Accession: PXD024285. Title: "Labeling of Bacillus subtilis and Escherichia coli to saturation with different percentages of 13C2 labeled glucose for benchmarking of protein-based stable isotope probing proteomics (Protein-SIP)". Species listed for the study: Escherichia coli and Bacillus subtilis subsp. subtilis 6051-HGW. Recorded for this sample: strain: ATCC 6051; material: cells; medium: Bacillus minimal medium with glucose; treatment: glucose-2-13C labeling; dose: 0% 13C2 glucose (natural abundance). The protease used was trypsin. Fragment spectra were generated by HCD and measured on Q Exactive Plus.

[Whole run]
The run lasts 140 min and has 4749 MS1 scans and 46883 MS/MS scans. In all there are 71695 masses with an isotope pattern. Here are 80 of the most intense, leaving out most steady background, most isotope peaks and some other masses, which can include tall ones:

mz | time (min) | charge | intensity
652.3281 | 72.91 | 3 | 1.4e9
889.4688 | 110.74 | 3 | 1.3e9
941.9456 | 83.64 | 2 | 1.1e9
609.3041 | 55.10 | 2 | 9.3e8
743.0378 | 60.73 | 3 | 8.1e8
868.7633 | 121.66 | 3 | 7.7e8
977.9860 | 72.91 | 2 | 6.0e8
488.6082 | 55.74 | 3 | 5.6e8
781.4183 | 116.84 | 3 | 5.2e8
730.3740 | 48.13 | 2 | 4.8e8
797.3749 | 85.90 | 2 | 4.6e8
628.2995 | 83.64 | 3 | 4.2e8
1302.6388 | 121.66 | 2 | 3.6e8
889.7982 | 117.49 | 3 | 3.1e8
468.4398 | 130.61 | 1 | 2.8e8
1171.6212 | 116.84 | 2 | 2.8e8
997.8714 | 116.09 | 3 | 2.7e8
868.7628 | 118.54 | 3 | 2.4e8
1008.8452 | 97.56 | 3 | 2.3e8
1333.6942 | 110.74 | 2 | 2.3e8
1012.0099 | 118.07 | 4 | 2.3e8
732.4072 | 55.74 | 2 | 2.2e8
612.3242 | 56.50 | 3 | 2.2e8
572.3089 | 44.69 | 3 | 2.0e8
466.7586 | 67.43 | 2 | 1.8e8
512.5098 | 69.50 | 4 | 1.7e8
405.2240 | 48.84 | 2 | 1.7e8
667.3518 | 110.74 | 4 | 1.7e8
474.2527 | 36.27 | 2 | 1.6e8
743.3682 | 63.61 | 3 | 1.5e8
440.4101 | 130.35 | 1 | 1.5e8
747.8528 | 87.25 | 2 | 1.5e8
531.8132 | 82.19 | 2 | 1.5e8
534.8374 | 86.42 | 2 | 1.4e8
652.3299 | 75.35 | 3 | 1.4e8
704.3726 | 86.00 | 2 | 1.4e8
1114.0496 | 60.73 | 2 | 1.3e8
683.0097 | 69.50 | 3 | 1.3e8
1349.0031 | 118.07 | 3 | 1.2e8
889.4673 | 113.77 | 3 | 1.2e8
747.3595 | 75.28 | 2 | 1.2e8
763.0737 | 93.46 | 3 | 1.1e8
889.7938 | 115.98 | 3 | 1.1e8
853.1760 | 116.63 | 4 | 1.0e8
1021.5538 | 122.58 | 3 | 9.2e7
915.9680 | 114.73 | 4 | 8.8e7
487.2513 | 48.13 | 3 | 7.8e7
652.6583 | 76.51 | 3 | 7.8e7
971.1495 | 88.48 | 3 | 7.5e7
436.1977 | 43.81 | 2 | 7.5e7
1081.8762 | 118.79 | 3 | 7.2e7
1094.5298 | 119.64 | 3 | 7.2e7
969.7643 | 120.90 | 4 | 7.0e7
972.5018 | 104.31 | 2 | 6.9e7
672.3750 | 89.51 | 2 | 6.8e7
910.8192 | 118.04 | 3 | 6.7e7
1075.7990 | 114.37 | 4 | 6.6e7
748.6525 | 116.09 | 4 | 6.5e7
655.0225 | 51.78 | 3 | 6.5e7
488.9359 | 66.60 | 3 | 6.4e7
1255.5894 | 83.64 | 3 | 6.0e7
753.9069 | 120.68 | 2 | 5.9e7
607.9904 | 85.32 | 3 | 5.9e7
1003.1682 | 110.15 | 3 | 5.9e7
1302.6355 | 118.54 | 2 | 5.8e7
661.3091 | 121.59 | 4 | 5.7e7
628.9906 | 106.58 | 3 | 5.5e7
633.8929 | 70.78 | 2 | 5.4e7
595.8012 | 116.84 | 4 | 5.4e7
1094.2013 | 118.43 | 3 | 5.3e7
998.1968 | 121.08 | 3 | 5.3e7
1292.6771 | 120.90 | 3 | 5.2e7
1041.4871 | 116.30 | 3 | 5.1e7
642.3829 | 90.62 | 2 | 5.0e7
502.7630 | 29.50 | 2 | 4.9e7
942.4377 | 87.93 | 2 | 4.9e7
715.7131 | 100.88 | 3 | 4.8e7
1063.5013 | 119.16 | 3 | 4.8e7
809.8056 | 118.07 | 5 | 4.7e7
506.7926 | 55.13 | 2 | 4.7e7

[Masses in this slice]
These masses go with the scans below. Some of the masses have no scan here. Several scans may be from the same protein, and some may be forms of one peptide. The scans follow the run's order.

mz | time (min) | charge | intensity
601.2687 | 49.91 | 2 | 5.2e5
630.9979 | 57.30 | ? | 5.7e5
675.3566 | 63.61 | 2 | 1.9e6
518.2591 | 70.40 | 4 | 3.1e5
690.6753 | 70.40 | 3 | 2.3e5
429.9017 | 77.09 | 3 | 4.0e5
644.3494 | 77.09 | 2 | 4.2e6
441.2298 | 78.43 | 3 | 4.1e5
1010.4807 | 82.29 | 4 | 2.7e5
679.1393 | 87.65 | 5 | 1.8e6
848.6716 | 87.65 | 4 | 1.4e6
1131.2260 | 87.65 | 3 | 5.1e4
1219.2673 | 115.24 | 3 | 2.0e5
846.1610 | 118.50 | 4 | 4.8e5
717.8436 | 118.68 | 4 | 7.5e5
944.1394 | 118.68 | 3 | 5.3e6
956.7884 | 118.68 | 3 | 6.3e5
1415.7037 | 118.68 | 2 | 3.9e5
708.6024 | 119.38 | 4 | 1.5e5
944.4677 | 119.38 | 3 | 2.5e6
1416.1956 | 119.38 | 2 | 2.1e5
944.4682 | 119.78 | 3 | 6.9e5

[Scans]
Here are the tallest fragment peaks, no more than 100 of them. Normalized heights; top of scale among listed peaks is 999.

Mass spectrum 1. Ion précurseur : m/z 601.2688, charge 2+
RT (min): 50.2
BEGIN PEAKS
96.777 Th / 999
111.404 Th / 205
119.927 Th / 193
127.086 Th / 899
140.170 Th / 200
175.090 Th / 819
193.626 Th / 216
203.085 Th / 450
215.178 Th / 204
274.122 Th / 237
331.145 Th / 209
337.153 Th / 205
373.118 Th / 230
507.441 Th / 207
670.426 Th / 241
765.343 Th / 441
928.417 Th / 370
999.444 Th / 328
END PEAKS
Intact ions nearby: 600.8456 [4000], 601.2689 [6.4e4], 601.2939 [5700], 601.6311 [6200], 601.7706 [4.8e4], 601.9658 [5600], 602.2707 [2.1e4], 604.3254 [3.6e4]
Peptide candidates: {"AMAYGEGPSYR": "90%"}
Fragment matches:
a2	175.090
b2	203.085
b3	274.122
y7	765.343
y8	928.417
y9	999.444

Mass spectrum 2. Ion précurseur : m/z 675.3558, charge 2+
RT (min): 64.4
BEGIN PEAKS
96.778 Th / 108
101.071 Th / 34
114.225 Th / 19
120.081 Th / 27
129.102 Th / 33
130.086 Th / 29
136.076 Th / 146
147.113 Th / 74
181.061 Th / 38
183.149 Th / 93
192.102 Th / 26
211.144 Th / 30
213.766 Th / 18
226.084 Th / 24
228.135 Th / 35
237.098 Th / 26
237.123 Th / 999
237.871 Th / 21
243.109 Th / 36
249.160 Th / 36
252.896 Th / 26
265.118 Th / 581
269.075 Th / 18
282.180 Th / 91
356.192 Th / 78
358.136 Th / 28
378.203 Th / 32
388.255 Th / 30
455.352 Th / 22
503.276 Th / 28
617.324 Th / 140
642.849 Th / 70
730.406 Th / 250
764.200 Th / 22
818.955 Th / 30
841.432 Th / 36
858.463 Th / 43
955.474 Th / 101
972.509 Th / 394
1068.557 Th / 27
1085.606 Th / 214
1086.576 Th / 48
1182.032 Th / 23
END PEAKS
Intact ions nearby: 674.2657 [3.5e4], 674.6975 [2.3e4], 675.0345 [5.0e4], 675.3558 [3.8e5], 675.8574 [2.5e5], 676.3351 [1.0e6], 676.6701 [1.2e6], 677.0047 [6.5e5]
Peptide candidates: {"TYINQLNDQIK": "99%"}
Fragment matches:
immonium Q	101.071
y1-H2O	129.102
y1-NH3	130.086
immonium Y	136.076
y1	147.113
internal IN	228.135
a2	237.123
internal NQ	243.109
b2	265.118
internal INQ	356.192
internal NDQ	358.136
b3	378.203
y3	388.255
y4	503.276
y5	617.324
y6	730.406
y7-NH3	841.432
y7	858.463
y8-NH3	955.474
y8	972.509
y9-NH3	1068.557

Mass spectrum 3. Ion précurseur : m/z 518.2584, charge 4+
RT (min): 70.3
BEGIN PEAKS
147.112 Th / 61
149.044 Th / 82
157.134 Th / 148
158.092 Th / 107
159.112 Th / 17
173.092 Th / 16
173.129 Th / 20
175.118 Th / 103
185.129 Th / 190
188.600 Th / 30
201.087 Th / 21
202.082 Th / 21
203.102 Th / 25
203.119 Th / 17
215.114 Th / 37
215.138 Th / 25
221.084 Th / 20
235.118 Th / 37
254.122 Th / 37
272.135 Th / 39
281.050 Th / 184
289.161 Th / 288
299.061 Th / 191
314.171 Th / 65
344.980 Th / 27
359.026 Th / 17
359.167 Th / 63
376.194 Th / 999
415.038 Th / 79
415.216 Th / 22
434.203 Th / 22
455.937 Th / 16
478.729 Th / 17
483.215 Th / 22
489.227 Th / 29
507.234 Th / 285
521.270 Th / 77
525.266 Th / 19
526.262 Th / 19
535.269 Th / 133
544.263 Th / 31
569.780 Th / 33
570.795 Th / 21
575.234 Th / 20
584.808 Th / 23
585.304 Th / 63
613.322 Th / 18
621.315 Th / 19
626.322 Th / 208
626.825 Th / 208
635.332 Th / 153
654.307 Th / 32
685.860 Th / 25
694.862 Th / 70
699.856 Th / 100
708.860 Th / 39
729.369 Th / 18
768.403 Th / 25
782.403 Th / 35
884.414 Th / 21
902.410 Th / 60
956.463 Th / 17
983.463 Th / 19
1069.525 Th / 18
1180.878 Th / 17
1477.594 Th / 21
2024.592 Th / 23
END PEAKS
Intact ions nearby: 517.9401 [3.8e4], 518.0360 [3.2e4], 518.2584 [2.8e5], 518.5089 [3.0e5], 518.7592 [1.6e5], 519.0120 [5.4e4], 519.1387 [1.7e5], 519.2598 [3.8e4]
Peptide candidates: {"IAETEKYPHVTFFMSGGR": "99%"}
Fragment matches:
a2	157.134
y1-NH3	158.092
internal AE-CO	173.092
y1	175.118
b2	185.129
y4++	188.600
internal AE	201.087
internal SGG	202.082
y2-NH3	215.114
internal PH	235.118
y5++	254.122
y3-NH3	272.135
y3	289.161
b3	314.171
y4-NH3	359.167
y4	376.194
b4	415.216
y5-H2O	489.227
y5	507.234
b9-H2O++	526.262
b9++	535.269
b5	544.263
y10++	569.780
b10++	584.808
b11-H2O++	626.322
b11-NH3++	626.825
b11++	635.332
y6	654.307
b12-H2O++	699.856
b12++	708.860
internal PHVTFF	729.369
b13++	782.403
y8-H2O	884.414
y8	902.410
y9-H2O	983.463
b9	1069.525

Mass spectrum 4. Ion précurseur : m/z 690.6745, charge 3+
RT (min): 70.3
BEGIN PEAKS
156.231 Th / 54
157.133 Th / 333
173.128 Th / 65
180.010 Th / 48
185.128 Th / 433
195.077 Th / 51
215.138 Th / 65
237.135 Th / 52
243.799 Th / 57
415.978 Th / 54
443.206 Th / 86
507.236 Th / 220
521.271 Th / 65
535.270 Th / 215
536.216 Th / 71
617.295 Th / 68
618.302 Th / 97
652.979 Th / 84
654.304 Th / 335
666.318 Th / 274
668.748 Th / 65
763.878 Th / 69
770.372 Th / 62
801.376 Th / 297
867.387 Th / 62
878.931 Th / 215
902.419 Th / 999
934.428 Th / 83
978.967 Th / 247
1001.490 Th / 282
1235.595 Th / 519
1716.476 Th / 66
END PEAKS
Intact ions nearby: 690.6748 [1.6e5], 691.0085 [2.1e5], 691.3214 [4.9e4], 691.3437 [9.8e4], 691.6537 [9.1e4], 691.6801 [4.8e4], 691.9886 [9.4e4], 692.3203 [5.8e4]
Same neutral mass as scan 3, in a different charge state and at about the same time. The peaks in common include that scan's b2, b9++, y5, y6 and y8.
Peptide candidates: {"IAETEKYPHVTFFMSGGR": "99%"}
Fragment matches:
a2	157.133
b2	185.128
internal HV	237.135
y8-NH3++	443.206
y5	507.236
b9++	535.270
y11++	618.302
y17+++	652.979
y6	654.304
y13++	763.878
y7	801.376
y15++	878.931
y8	902.419
y17++	978.967
y9	1001.490
y11	1235.595

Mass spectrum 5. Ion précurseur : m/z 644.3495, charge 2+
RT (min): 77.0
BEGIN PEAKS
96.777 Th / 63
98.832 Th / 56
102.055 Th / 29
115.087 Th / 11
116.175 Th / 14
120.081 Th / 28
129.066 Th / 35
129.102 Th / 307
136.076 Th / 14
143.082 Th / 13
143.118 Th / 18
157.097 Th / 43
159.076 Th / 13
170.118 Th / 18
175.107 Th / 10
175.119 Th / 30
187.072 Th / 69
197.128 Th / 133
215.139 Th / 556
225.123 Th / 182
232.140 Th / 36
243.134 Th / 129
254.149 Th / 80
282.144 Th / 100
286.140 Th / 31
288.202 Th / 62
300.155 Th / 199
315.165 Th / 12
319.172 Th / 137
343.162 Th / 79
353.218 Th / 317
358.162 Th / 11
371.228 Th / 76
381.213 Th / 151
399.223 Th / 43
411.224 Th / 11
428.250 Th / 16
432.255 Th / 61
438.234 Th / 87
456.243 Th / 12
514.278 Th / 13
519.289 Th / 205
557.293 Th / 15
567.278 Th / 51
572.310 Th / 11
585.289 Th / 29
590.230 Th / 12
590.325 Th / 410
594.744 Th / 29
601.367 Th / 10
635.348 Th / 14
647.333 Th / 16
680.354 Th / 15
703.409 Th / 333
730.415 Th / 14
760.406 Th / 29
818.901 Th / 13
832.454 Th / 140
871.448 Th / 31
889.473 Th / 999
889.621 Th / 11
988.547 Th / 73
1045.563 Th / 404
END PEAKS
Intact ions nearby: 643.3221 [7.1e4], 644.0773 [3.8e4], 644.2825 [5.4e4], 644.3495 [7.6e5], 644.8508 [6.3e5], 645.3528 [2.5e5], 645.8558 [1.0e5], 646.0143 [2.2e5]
Peptide candidates: {"EIGVGEIASISGR": "99%"}
Fragment matches:
a1	102.055
internal GV-CO	129.102
internal GV	157.097
internal AS	159.076
y1	175.119
internal GE	187.072
a2	215.139
b2-H2O	225.123
y2	232.140
b2	243.134
b3-H2O	282.144
internal VGE	286.140
b3	300.155
y3	319.172
internal GVGE	343.162
a4	371.228
b4-H2O	381.213
b4	399.223
a5	428.250
y4	432.255
b5-H2O	438.234
b5	456.243
y11-H2O++	514.278
y5	519.289
a6	557.293
b6-H2O	567.278
y6-H2O	572.310
b6	585.289
y6	590.325
p-H2O++	635.348
b7-H2O	680.354
y7	703.409
y8	832.454
y9	889.473
y10	988.547
y11	1045.563

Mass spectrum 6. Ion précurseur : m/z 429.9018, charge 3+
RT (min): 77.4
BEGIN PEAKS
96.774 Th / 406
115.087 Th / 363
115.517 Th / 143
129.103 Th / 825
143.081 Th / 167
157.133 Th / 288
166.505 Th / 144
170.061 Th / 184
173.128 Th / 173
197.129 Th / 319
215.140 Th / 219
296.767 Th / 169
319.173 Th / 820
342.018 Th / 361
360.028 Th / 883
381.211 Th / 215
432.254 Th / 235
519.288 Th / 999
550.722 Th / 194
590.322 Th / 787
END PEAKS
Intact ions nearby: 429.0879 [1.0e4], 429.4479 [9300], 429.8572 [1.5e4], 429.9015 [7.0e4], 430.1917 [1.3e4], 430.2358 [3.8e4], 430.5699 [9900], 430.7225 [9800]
Same neutral mass as scan 5, at another charge and at about the same time. Shared peaks include that scan's y3, y4, y5 and y6.
Peptide candidates: {"EIGVGEIASISGR": "90%"}
Fragment matches:
a2	215.140
y3	319.173
b4-H2O	381.211
y4	432.254
y5	519.288
y6	590.322

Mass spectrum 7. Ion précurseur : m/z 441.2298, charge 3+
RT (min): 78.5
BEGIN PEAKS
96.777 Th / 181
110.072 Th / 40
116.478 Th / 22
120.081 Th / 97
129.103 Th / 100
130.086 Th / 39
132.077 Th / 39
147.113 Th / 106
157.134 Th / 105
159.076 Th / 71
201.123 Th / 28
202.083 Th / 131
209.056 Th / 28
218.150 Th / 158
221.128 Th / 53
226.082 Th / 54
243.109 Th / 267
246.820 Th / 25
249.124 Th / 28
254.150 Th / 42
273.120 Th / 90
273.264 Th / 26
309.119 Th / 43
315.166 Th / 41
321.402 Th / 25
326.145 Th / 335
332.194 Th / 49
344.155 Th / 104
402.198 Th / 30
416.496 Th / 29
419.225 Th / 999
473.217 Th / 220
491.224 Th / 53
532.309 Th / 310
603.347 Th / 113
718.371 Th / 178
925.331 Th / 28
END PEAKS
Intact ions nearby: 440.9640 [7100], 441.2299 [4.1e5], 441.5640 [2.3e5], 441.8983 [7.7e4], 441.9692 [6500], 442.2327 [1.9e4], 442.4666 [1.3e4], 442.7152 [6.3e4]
Peptide candidates: {"NQTFLDAISNAK": "99%"}
Fragment matches:
immonium F	120.081
y1-H2O	129.103
y1-NH3	130.086
y1	147.113
y2-NH3	201.123
internal SN	202.083
y2	218.150
internal TF-CO	221.128
b2-NH3	226.082
b2	243.109
internal TF	249.124
internal SNA	273.120
y3-NH3	315.166
b3-H2O	326.145
y3	332.194
b3	344.155
y4-NH3	402.198
y4	419.225
b4-H2O	473.217
b4	491.224
y5	532.309
y6	603.347
y7	718.371

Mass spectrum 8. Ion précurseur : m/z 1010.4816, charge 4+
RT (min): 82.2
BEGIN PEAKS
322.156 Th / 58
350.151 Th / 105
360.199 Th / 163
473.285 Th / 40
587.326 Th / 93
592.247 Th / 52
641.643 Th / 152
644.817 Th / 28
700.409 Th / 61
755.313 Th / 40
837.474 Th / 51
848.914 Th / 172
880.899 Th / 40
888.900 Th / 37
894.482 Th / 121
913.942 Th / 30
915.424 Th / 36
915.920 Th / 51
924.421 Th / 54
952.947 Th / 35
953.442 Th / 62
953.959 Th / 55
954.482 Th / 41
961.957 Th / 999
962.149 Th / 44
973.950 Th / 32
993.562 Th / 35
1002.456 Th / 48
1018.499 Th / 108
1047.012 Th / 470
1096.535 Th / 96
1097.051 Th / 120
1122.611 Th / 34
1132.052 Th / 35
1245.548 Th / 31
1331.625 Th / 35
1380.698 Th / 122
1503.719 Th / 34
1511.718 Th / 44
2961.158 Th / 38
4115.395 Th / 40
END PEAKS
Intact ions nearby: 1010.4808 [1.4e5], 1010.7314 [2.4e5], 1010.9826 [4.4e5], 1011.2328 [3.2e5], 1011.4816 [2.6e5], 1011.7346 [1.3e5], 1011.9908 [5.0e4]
Peptide candidates: {"YWNQYPHQTLTASGEAVGLPEGQMGNSEVGHLNIGAGR": "99%"}
Fragment matches:
a2	322.156
b2	350.151
y4	360.199
y5	473.285
y6	587.326
b4	592.247
y19+++	641.643
y7	700.409
b5	755.313
y8	837.474
y17++	848.914
b15++	888.900
y9	894.482
b16-H2O++	915.424
b16-NH3++	915.920
b16++	924.421
y19-H2O++	952.947
y19-NH3++	953.442
y19++	961.957
b17++	973.950
y10	993.562
b18++	1002.456
y20++	1018.499
y21++	1047.012
y22++	1096.535
y11	1122.611
y23++	1132.052
b10	1331.625
y14	1380.698
b12	1503.719
y15	1511.718

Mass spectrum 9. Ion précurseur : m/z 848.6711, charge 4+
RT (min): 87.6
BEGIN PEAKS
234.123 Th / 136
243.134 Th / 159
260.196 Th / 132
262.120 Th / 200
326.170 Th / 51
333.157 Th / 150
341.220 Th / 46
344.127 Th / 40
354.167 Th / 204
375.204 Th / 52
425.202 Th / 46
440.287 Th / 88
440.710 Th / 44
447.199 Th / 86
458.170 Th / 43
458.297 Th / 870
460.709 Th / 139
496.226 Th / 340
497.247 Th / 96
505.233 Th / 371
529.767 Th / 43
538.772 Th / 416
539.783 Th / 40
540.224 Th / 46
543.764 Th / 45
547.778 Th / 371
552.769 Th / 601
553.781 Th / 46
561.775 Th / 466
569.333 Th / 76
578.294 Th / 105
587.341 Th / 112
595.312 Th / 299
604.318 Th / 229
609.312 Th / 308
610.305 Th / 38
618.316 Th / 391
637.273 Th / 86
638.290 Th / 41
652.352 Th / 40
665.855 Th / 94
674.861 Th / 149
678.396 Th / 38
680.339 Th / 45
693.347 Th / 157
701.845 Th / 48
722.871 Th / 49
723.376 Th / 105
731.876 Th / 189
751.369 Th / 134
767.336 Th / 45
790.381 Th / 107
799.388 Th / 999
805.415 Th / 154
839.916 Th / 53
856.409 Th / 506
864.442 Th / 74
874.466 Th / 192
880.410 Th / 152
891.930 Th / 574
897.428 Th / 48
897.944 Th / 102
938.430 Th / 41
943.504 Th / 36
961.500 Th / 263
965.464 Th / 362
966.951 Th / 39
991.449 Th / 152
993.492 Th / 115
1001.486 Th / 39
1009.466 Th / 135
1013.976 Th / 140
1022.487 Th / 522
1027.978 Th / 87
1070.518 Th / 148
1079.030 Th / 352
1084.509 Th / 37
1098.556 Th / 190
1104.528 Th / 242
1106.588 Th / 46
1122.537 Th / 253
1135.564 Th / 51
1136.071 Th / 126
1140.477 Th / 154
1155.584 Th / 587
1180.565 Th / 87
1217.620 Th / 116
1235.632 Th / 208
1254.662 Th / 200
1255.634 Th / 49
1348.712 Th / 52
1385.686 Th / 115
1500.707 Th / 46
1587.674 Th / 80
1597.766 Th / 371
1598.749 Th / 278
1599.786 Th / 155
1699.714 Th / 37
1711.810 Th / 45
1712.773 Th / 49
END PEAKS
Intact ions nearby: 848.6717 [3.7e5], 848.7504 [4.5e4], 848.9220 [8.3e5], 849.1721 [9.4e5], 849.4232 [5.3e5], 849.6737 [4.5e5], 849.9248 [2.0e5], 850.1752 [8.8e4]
Peptide candidates: {"EIEADKHDAIILNFANPDMVGHSGMVEPTIK": "99%"}
Fragment matches:
internal NF-CO	234.123
b2	243.134
y2	260.196
internal NF	262.120
internal VEP	326.170
internal NFA	333.157
internal ILN	341.220
internal PDM	344.127
b3-H2O	354.167
internal LNF	375.204
b4-H2O	425.202
y4-H2O	440.287
internal NFAN	447.199
internal NPDM	458.170
y4	458.297
b8-H2O++	460.709
b9-H2O++	496.226
b9++	505.233
b5-H2O	540.224
b10-H2O++	552.769
b10++	561.775
y5-H2O	569.333
y11++	578.294
y5	587.341
b11-H2O++	609.312
b11++	618.316
internal PDMVGH	637.273
b12-H2O++	665.855
b12++	674.861
y13++	693.347
b13-H2O++	722.871
b13-NH3++	723.376
b13++	731.876
y15-H2O++	790.381
y15++	799.388
b14++	805.415
y16++	856.409
y8	874.466
y17++	891.930
b16++	897.944
b8	938.430
y9-H2O	943.504
y9	961.500
y18++	965.464
b9-H2O	991.449
b9	1009.466
y19-NH3++	1013.976
y19++	1022.487
y20-NH3++	1070.518
y20++	1079.030
y10	1098.556
b10-H2O	1104.528
b10	1122.537
y21++	1135.564
y21++ iso1	1136.071
y11	1155.584
b11-H2O	1217.620
b11	1235.632
y12	1254.662
b12	1348.712
y13	1385.686
y14	1500.707
y15	1597.766
y16	1711.810

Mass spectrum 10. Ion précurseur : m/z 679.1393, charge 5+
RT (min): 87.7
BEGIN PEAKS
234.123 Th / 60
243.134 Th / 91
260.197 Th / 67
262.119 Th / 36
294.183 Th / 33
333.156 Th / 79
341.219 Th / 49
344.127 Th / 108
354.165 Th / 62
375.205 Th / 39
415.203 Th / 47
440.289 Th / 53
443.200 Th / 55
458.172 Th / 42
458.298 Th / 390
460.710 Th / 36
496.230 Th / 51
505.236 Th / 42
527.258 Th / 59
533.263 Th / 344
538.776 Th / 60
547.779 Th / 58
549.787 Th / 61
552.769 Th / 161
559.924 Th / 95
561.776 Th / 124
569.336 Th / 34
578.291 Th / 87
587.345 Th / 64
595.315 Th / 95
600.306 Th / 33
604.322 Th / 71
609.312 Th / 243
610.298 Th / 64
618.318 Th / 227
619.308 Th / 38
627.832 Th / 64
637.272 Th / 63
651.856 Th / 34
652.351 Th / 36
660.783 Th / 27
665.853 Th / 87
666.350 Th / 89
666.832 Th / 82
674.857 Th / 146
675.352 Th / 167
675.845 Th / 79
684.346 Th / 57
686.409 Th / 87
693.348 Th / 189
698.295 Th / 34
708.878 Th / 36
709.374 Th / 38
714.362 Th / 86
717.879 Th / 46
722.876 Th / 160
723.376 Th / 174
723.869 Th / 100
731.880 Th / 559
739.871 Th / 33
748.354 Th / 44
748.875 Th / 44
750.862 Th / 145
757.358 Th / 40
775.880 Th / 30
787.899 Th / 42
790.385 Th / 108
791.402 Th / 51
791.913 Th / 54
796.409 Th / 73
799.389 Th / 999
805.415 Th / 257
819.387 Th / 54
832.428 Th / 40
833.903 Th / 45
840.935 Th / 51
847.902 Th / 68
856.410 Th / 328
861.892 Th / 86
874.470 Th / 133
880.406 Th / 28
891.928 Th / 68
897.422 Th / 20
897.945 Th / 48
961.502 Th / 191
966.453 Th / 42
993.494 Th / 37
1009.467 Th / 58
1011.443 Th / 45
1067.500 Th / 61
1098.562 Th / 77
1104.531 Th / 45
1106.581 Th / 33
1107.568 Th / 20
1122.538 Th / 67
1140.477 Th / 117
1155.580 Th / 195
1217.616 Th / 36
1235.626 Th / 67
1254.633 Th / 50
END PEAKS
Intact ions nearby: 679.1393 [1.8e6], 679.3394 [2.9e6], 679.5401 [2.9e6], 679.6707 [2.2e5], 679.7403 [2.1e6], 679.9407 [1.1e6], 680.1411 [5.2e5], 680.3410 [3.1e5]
The same neutral mass as scan 9, at another charge and at about the same time. Recurring here: scan 9's y9, y10, y11, y11++, y13++, y15++, y16++ and y17++.
Peptide candidates: {"EIEADKHDAIILNFANPDMVGHSGMVEPTIK": "99%"}
Fragment matches:
internal NF-CO	234.123
b2	243.134
y2	260.197
internal NF	262.119
internal NFA	333.156
internal ILN	341.219
internal PDM	344.127
b3-H2O	354.165
internal LNF	375.205
y4-H2O	440.289
internal NPDM	458.172
y4	458.298
b8-H2O++	460.710
b9-H2O++	496.230
b9++	505.236
y15+++	533.263
y10++	549.787
b10-H2O++	552.769
b10++	561.776
y11++	578.291
y5	587.345
b11-H2O++	609.312
b11++	618.318
y12++	627.832
internal PDMVGH	637.272
b12-H2O++	665.853
b12-NH3++	666.350
b12++	674.857
y13-H2O++	684.346
y6	686.409
y13++	693.348
b13-H2O++	722.876
b13-H2O++ iso1	723.376
b13++	731.880
y14++	750.862
y15-H2O++	790.385
b14-H2O++	796.409
y15++	799.389
b14++	805.415
b15-NH3++	832.428
b15++	840.935
y16-NH3++	847.902
y16++	856.410
y8	874.470
y17++	891.928
y9	961.502
b9	1009.467
y10	1098.562
b10-H2O	1104.531
b10	1122.538
y11	1155.580
b11-H2O	1217.616
b11	1235.626

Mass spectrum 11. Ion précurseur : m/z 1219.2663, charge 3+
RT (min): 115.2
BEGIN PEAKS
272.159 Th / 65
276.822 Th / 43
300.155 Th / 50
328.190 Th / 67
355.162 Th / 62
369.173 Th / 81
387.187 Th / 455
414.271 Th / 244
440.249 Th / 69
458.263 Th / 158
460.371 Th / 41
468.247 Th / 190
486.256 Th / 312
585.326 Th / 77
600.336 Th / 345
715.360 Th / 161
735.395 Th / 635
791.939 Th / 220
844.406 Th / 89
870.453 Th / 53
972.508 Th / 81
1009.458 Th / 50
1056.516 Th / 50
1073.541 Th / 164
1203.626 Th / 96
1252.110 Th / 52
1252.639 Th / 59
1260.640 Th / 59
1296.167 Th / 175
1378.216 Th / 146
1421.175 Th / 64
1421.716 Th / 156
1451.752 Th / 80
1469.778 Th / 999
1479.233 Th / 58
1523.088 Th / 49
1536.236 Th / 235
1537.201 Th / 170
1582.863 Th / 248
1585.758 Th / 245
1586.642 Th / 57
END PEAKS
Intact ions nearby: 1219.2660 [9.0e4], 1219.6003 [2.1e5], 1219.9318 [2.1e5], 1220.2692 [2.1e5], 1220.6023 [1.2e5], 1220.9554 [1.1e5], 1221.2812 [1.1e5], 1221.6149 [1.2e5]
Peptide candidates: {"SALDVVDDSYANGIYDEFVIPSVITKEN(deam)GEPVAK": "90%"}
Fragment matches:
b3	272.159
internal ALD	300.155
b4-H2O	369.173
b4	387.187
y4	414.271
a5	458.263
b5-H2O	468.247
b5	486.256
b6	585.326
y6	600.336
y7	715.360
y14++	735.395
y15++	791.939
y8	844.406
y9	972.508
y10-NH3	1056.516
y10	1073.541
y22++	1203.626
y23++	1260.640
y24++	1296.167
y14-H2O	1451.752
y14	1469.778
y28++	1536.236
y15	1582.863
y29++	1585.758

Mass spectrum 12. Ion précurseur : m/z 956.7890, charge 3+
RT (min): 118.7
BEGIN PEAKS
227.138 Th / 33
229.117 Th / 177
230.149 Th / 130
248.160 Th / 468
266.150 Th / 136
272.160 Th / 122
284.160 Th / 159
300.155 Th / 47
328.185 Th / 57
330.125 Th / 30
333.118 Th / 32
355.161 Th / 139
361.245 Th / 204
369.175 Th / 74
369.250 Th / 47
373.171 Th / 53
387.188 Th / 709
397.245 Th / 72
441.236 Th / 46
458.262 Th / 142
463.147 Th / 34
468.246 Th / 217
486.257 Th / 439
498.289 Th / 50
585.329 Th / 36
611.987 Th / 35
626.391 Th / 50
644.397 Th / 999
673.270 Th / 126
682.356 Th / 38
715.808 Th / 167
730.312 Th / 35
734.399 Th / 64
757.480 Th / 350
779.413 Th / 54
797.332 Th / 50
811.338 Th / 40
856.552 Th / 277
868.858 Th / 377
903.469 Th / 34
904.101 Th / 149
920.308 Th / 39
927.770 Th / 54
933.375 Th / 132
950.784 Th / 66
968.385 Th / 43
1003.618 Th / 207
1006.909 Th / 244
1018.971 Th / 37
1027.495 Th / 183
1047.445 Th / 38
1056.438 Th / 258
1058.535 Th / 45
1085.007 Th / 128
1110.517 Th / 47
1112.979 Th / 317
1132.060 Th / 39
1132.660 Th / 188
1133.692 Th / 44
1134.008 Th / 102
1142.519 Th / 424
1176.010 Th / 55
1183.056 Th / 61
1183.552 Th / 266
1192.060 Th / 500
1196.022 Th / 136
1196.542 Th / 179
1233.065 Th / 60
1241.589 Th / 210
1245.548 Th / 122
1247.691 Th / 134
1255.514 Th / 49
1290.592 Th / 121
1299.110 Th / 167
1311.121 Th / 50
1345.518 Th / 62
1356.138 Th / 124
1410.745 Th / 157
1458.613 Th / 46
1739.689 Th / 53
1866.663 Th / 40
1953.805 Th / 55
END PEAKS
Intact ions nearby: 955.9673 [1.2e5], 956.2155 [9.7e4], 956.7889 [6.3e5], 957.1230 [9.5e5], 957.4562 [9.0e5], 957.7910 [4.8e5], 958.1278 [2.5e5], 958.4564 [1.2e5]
Against scan 11, this peptide measures about 787.43 Da lighter. Shared peaks include scan 11's b3, b4, b5 and b6. Moved by the same mass, divided by the ion's charge: that scan's y28++ to 1142.519 (y20++ here), y29++ to 1192.060 (y21++ here).
Peptide candidates: {"SALDVVDDSYANGIYDEFVIPSVITK plus a calcium ion in place of two protons (+37.947 Da), site not determined": "90%"}
Fragment matches:
internal LD	229.117
y2-H2O	230.149
y2	248.160
internal PSV-H2O	266.150
b3	272.160
internal PSV	284.160
internal ALD	300.155
internal LDV	328.185
y3	361.245
b4-H2O	369.175
b4	387.188
internal VIPS	397.245
a5	458.262
b5-H2O	468.246
b5	486.257
internal PSVIT	498.289
b6	585.329
y6-H2O	626.391
y6	644.397
y7	757.480
y8	856.552
y24+++	904.101
p-H2O+++	950.784
y9	1003.618
y19++	1085.007
y10	1132.660
y20-NH3++	1134.008
y20++	1142.519
y21-H2O++	1183.056
y21-NH3++	1183.552
y21++	1192.060
y22-NH3++	1233.065
y22++	1241.589
y11	1247.691
y23-NH3++	1290.592
y23++	1299.110
b13	1345.518
y12	1410.745
b14	1458.613

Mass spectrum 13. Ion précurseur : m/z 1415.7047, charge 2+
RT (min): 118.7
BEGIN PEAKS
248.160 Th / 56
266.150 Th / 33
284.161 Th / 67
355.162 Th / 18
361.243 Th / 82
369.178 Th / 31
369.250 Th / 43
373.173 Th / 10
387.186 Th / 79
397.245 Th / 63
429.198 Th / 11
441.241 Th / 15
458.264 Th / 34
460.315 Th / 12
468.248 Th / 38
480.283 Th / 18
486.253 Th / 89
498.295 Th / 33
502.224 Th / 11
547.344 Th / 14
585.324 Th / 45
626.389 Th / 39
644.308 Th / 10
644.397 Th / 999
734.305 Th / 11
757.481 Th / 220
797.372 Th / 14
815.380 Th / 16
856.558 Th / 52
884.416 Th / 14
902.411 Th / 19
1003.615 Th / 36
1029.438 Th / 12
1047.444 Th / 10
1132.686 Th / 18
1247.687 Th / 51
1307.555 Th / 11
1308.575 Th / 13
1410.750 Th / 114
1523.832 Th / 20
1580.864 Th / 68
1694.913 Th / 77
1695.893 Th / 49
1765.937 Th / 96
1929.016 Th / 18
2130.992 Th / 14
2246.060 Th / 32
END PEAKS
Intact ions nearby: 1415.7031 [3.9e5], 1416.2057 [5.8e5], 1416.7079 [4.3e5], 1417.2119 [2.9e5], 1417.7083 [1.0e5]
Relative to scan 12, the neutral mass is about 37.95 Da lighter. Shared peaks include that scan's y2, y3, y6, y7, y8, y9, y11 and y12. Moved by the same mass: that scan's b13 to 1307.555.
Peptide candidates: {"SALDVVDDSYANGIYDEFVIPSVITK": "99%"}
Fragment matches:
y2	248.160
internal PSV-H2O	266.150
internal PSV	284.161
y3	361.243
b4-H2O	369.178
b4	387.186
internal VIPS	397.245
internal DVVD	429.198
a5	458.264
y4	460.315
b5-H2O	468.248
b5	486.253
internal PSVIT	498.295
y5	547.344
b6	585.324
y6-H2O	626.389
y6	644.397
y7	757.481
b8-H2O	797.372
b8	815.380
y8	856.558
b9	902.411
y9	1003.615
y11	1247.687
b13	1307.555
y12	1410.750
y13	1523.832
y14	1580.864
y15	1694.913
y16	1765.937
y17	1929.016
y20	2246.060

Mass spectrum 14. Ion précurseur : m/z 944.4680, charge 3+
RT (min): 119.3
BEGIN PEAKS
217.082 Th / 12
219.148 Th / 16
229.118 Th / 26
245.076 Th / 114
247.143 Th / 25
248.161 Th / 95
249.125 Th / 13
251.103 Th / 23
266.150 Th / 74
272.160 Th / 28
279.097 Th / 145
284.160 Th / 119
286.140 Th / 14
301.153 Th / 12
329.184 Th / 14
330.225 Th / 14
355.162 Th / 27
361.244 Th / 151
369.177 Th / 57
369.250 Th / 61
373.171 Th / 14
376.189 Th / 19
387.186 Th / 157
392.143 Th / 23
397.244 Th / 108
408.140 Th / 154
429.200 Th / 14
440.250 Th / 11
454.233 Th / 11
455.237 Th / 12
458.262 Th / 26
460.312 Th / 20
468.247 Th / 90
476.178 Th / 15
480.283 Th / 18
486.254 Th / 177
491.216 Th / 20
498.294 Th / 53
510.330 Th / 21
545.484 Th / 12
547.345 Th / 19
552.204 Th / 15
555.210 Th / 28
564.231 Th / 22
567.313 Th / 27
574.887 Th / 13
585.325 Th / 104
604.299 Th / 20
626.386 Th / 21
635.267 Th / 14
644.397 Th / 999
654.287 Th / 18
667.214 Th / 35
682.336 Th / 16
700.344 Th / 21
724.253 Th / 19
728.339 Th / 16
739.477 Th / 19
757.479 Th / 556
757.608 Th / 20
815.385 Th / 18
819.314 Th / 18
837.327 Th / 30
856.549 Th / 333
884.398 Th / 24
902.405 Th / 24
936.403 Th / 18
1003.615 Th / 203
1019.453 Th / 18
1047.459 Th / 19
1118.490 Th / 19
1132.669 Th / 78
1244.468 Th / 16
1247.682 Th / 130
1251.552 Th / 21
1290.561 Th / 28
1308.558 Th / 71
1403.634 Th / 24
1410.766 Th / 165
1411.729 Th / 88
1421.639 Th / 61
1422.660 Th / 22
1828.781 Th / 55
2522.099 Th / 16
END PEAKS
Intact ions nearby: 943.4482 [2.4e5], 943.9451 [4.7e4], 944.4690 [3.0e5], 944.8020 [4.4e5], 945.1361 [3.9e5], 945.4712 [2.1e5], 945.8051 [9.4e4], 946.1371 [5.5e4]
Compared with scan 13, this peptide measures about 0.99 Da heavier. Shared peaks include scan 13's y4, y5, y6, y7, y8, y9, y11 and y12. Shifted by that mass: that scan's b13 to 1308.558.
Peptide candidates: {"SALDVVDDSYAN(deam)GIYDEFVIPSVITK": "98%"}
Fragment matches:
internal DE-CO	217.082
internal FV-CO	219.148
internal LD	229.118
internal DE	245.076
internal FV	247.143
y2	248.161
internal SY	251.103
internal PSV-H2O	266.150
b3	272.160
internal YD	279.097
internal PSV	284.160
internal N(deam)GI	286.140
y3	361.244
b4-H2O	369.177
internal EFV	376.189
b4	387.186
internal DEF	392.143
internal VIPS	397.244
internal YDE	408.140
internal DVVD	429.200
a5	458.262
y4	460.312
b5-H2O	468.247
b5	486.254
internal DEFV	491.216
internal PSVIT	498.294
y5	547.345
internal YDEF	555.210
b6-H2O	567.313
b6	585.325
y6-H2O	626.386
y6	644.397
b7-H2O	682.336
b7	700.344
y7-H2O	739.477
y7	757.479
b8	815.385
y8	856.549
b9-H2O	884.398
b9	902.405
y9	1003.615
b10-H2O	1047.459
b11-H2O	1118.490
y10	1132.669
y11	1247.682
b12	1251.552
b13-H2O	1290.561
b13	1308.558
b14-H2O	1403.634
y12	1410.766
b14	1421.639
b17	1828.781

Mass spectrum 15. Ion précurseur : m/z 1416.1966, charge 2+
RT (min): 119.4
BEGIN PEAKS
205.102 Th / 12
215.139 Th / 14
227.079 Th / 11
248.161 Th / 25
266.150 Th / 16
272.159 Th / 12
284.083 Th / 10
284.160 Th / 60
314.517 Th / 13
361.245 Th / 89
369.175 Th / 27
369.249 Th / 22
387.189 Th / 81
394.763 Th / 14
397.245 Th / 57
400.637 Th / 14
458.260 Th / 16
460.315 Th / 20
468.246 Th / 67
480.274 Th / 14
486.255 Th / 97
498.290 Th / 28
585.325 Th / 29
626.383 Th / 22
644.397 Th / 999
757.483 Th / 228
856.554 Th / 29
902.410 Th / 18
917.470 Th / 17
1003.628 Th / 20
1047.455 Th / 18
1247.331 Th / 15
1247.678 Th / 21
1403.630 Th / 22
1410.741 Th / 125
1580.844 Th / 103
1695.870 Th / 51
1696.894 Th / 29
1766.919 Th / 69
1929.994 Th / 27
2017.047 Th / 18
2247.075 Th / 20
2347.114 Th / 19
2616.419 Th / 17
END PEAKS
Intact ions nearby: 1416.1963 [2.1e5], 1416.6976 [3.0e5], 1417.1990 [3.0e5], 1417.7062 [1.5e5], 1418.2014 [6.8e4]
The same neutral mass as scan 14, in a different charge state and at about the same time. Recurring here: scan 14's y3, y4, y6, y7, y8, y9, y11 and y12.
Peptide candidates: {"SALDVVDDSYAN(deam)GIYDEFVIPSVITK": "98%"}
Fragment matches:
internal IT	215.139
y2	248.161
internal PSV-H2O	266.150
b3	272.159
internal PSV	284.160
y3	361.245
b4-H2O	369.175
b4	387.189
internal VIPS	397.245
a5	458.260
y4	460.315
b5-H2O	468.246
b5	486.255
internal PSVIT	498.290
b6	585.325
y6-H2O	626.383
y6	644.397
y7	757.483
y8	856.554
b9	902.410
y9	1003.628
b10-H2O	1047.455
y11	1247.678
b14-H2O	1403.630
y12	1410.741
y14	1580.844
y15	1695.870
y16	1766.919
y17	1929.994
y18	2017.047
y20	2247.075

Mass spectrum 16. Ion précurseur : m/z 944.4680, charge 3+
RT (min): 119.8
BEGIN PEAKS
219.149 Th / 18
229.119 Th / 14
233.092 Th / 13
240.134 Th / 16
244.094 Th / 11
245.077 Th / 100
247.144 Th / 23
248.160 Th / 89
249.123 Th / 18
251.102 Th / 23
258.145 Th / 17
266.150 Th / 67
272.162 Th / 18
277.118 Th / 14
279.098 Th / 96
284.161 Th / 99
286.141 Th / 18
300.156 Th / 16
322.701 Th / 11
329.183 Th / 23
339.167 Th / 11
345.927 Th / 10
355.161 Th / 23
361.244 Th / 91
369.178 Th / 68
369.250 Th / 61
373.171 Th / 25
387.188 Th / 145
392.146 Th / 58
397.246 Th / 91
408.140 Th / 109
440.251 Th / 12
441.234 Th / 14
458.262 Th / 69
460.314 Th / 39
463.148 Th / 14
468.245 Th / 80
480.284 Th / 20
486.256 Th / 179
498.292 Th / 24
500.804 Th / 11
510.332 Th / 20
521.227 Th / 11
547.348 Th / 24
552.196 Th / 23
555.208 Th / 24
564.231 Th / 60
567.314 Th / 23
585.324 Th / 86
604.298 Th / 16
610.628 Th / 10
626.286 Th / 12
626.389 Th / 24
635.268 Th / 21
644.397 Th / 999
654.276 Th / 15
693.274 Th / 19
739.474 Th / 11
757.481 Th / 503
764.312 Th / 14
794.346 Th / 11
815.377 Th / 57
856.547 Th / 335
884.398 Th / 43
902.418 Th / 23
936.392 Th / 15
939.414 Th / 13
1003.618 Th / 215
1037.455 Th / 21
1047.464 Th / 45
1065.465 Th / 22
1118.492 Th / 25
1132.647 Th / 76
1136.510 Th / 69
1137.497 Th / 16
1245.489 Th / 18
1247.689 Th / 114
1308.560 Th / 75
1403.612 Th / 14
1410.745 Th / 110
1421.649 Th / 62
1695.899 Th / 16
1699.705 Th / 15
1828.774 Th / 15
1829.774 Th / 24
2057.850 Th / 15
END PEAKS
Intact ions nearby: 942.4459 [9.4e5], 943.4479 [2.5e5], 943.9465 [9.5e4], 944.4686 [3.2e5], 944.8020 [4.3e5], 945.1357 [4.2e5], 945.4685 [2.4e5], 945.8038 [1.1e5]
The same precursor as scan 14 and at about the same time. The peaks in common include that scan's y4, y5, y6, y7, y8, y9, y11 and y12.
Peptide candidates: {"SALDVVDDSYAN(deam)GIYDEFVIPSVITK": "95%"}
Fragment matches:
internal FV-CO	219.149
internal LD	229.119
internal SY-H2O	233.092
internal AN(deam)G	244.094
internal DE	245.077
internal FV	247.144
y2	248.160
internal EF-CO	249.123
internal SY	251.102
internal PSV-H2O	266.150
b3	272.162
internal EF	277.118
internal YD	279.098
internal PSV	284.161
internal N(deam)GI	286.141
internal ALD	300.156
y6++	322.701
y3	361.244
b4-H2O	369.178
b4	387.188
internal DEF	392.146
internal VIPS	397.246
internal YDE	408.140
a5	458.262
y4	460.314
b5-H2O	468.245
b5	486.256
internal PSVIT	498.292
internal IYDE	521.227
y5	547.348
internal YDEF	555.208
b6-H2O	567.314
b6	585.324
y6-H2O	626.389
y6	644.397
y7-H2O	739.474
y7	757.481
b8	815.377
y8	856.547
b9-H2O	884.398
b9	902.418
y9	1003.618
b10-H2O	1047.464
b10	1065.465
b11-H2O	1118.492
b11	1136.510
y11	1247.689
b13	1308.560
y12	1410.745
b14	1421.649
y15	1695.899
b17	1828.774
b17 iso1	1829.774

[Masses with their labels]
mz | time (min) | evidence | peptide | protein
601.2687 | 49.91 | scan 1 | AMAYGEGPSYR | gpmI
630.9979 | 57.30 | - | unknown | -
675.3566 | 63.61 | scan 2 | TYINQLNDQIK | gpmI
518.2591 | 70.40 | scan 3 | IAETEKYPHVTFFMSGGR | gpmI
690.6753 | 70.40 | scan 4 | IAETEKYPHVTFFMSGGR | gpmI
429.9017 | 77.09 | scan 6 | EIGVGEIASISGR | gpmI
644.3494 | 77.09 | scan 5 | EIGVGEIASISGR | gpmI
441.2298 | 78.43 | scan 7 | NQTFLDAISNAK | gpmI
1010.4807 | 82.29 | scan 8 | YWNQYPHQTLTASGEAVGLPEGQMGNSEVGHLNIGAGR | gpmI
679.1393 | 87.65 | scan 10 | EIEADKHDAIILNFANPDMVGHSGMVEPTIK | gpmI
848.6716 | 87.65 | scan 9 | EIEADKHDAIILNFANPDMVGHSGMVEPTIK | gpmI
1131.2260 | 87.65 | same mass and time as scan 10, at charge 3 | EIEADKHDAIILNFANPDMVGHSGMVEPTIK | gpmI
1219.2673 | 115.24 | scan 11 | SALDVVDDSYANGIYDEFVIPSVITKEN(deam)GEPVAK | gpmI
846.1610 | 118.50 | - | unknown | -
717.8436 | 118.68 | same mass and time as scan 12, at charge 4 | SALDVVDDSYANGIYDEFVIPSVITK + a calcium ion in place of two protons (+37.947 Da) (site open) | gpmI
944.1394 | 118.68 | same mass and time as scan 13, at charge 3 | SALDVVDDSYANGIYDEFVIPSVITK | gpmI
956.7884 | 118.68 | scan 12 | SALDVVDDSYANGIYDEFVIPSVITK and a calcium ion in place of two protons (+37.947 Da), position not fixed by the fragments | gpmI
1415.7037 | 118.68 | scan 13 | SALDVVDDSYANGIYDEFVIPSVITK | gpmI
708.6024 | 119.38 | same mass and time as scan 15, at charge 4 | SALDVVDDSYAN(deam)GIYDEFVIPSVITK | gpmI
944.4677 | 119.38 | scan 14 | SALDVVDDSYAN(deam)GIYDEFVIPSVITK | gpmI
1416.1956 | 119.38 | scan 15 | SALDVVDDSYAN(deam)GIYDEFVIPSVITK | gpmI
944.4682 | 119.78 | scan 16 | SALDVVDDSYAN(deam)GIYDEFVIPSVITK | gpmI

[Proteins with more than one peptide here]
- Scans 1, 2, 3, 4, 5, 6, 7, 8, 9, 10, 11, 12, 13, 14, 15 and 16: 9 peptides of 2,3-bisphosphoglycerate-independent phosphoglycerate mutase (gpmI, P39773). These scans cover residues 36-73, 94-105, 162-185, 204-248, 331-348 and 386-416 of its 511 residues.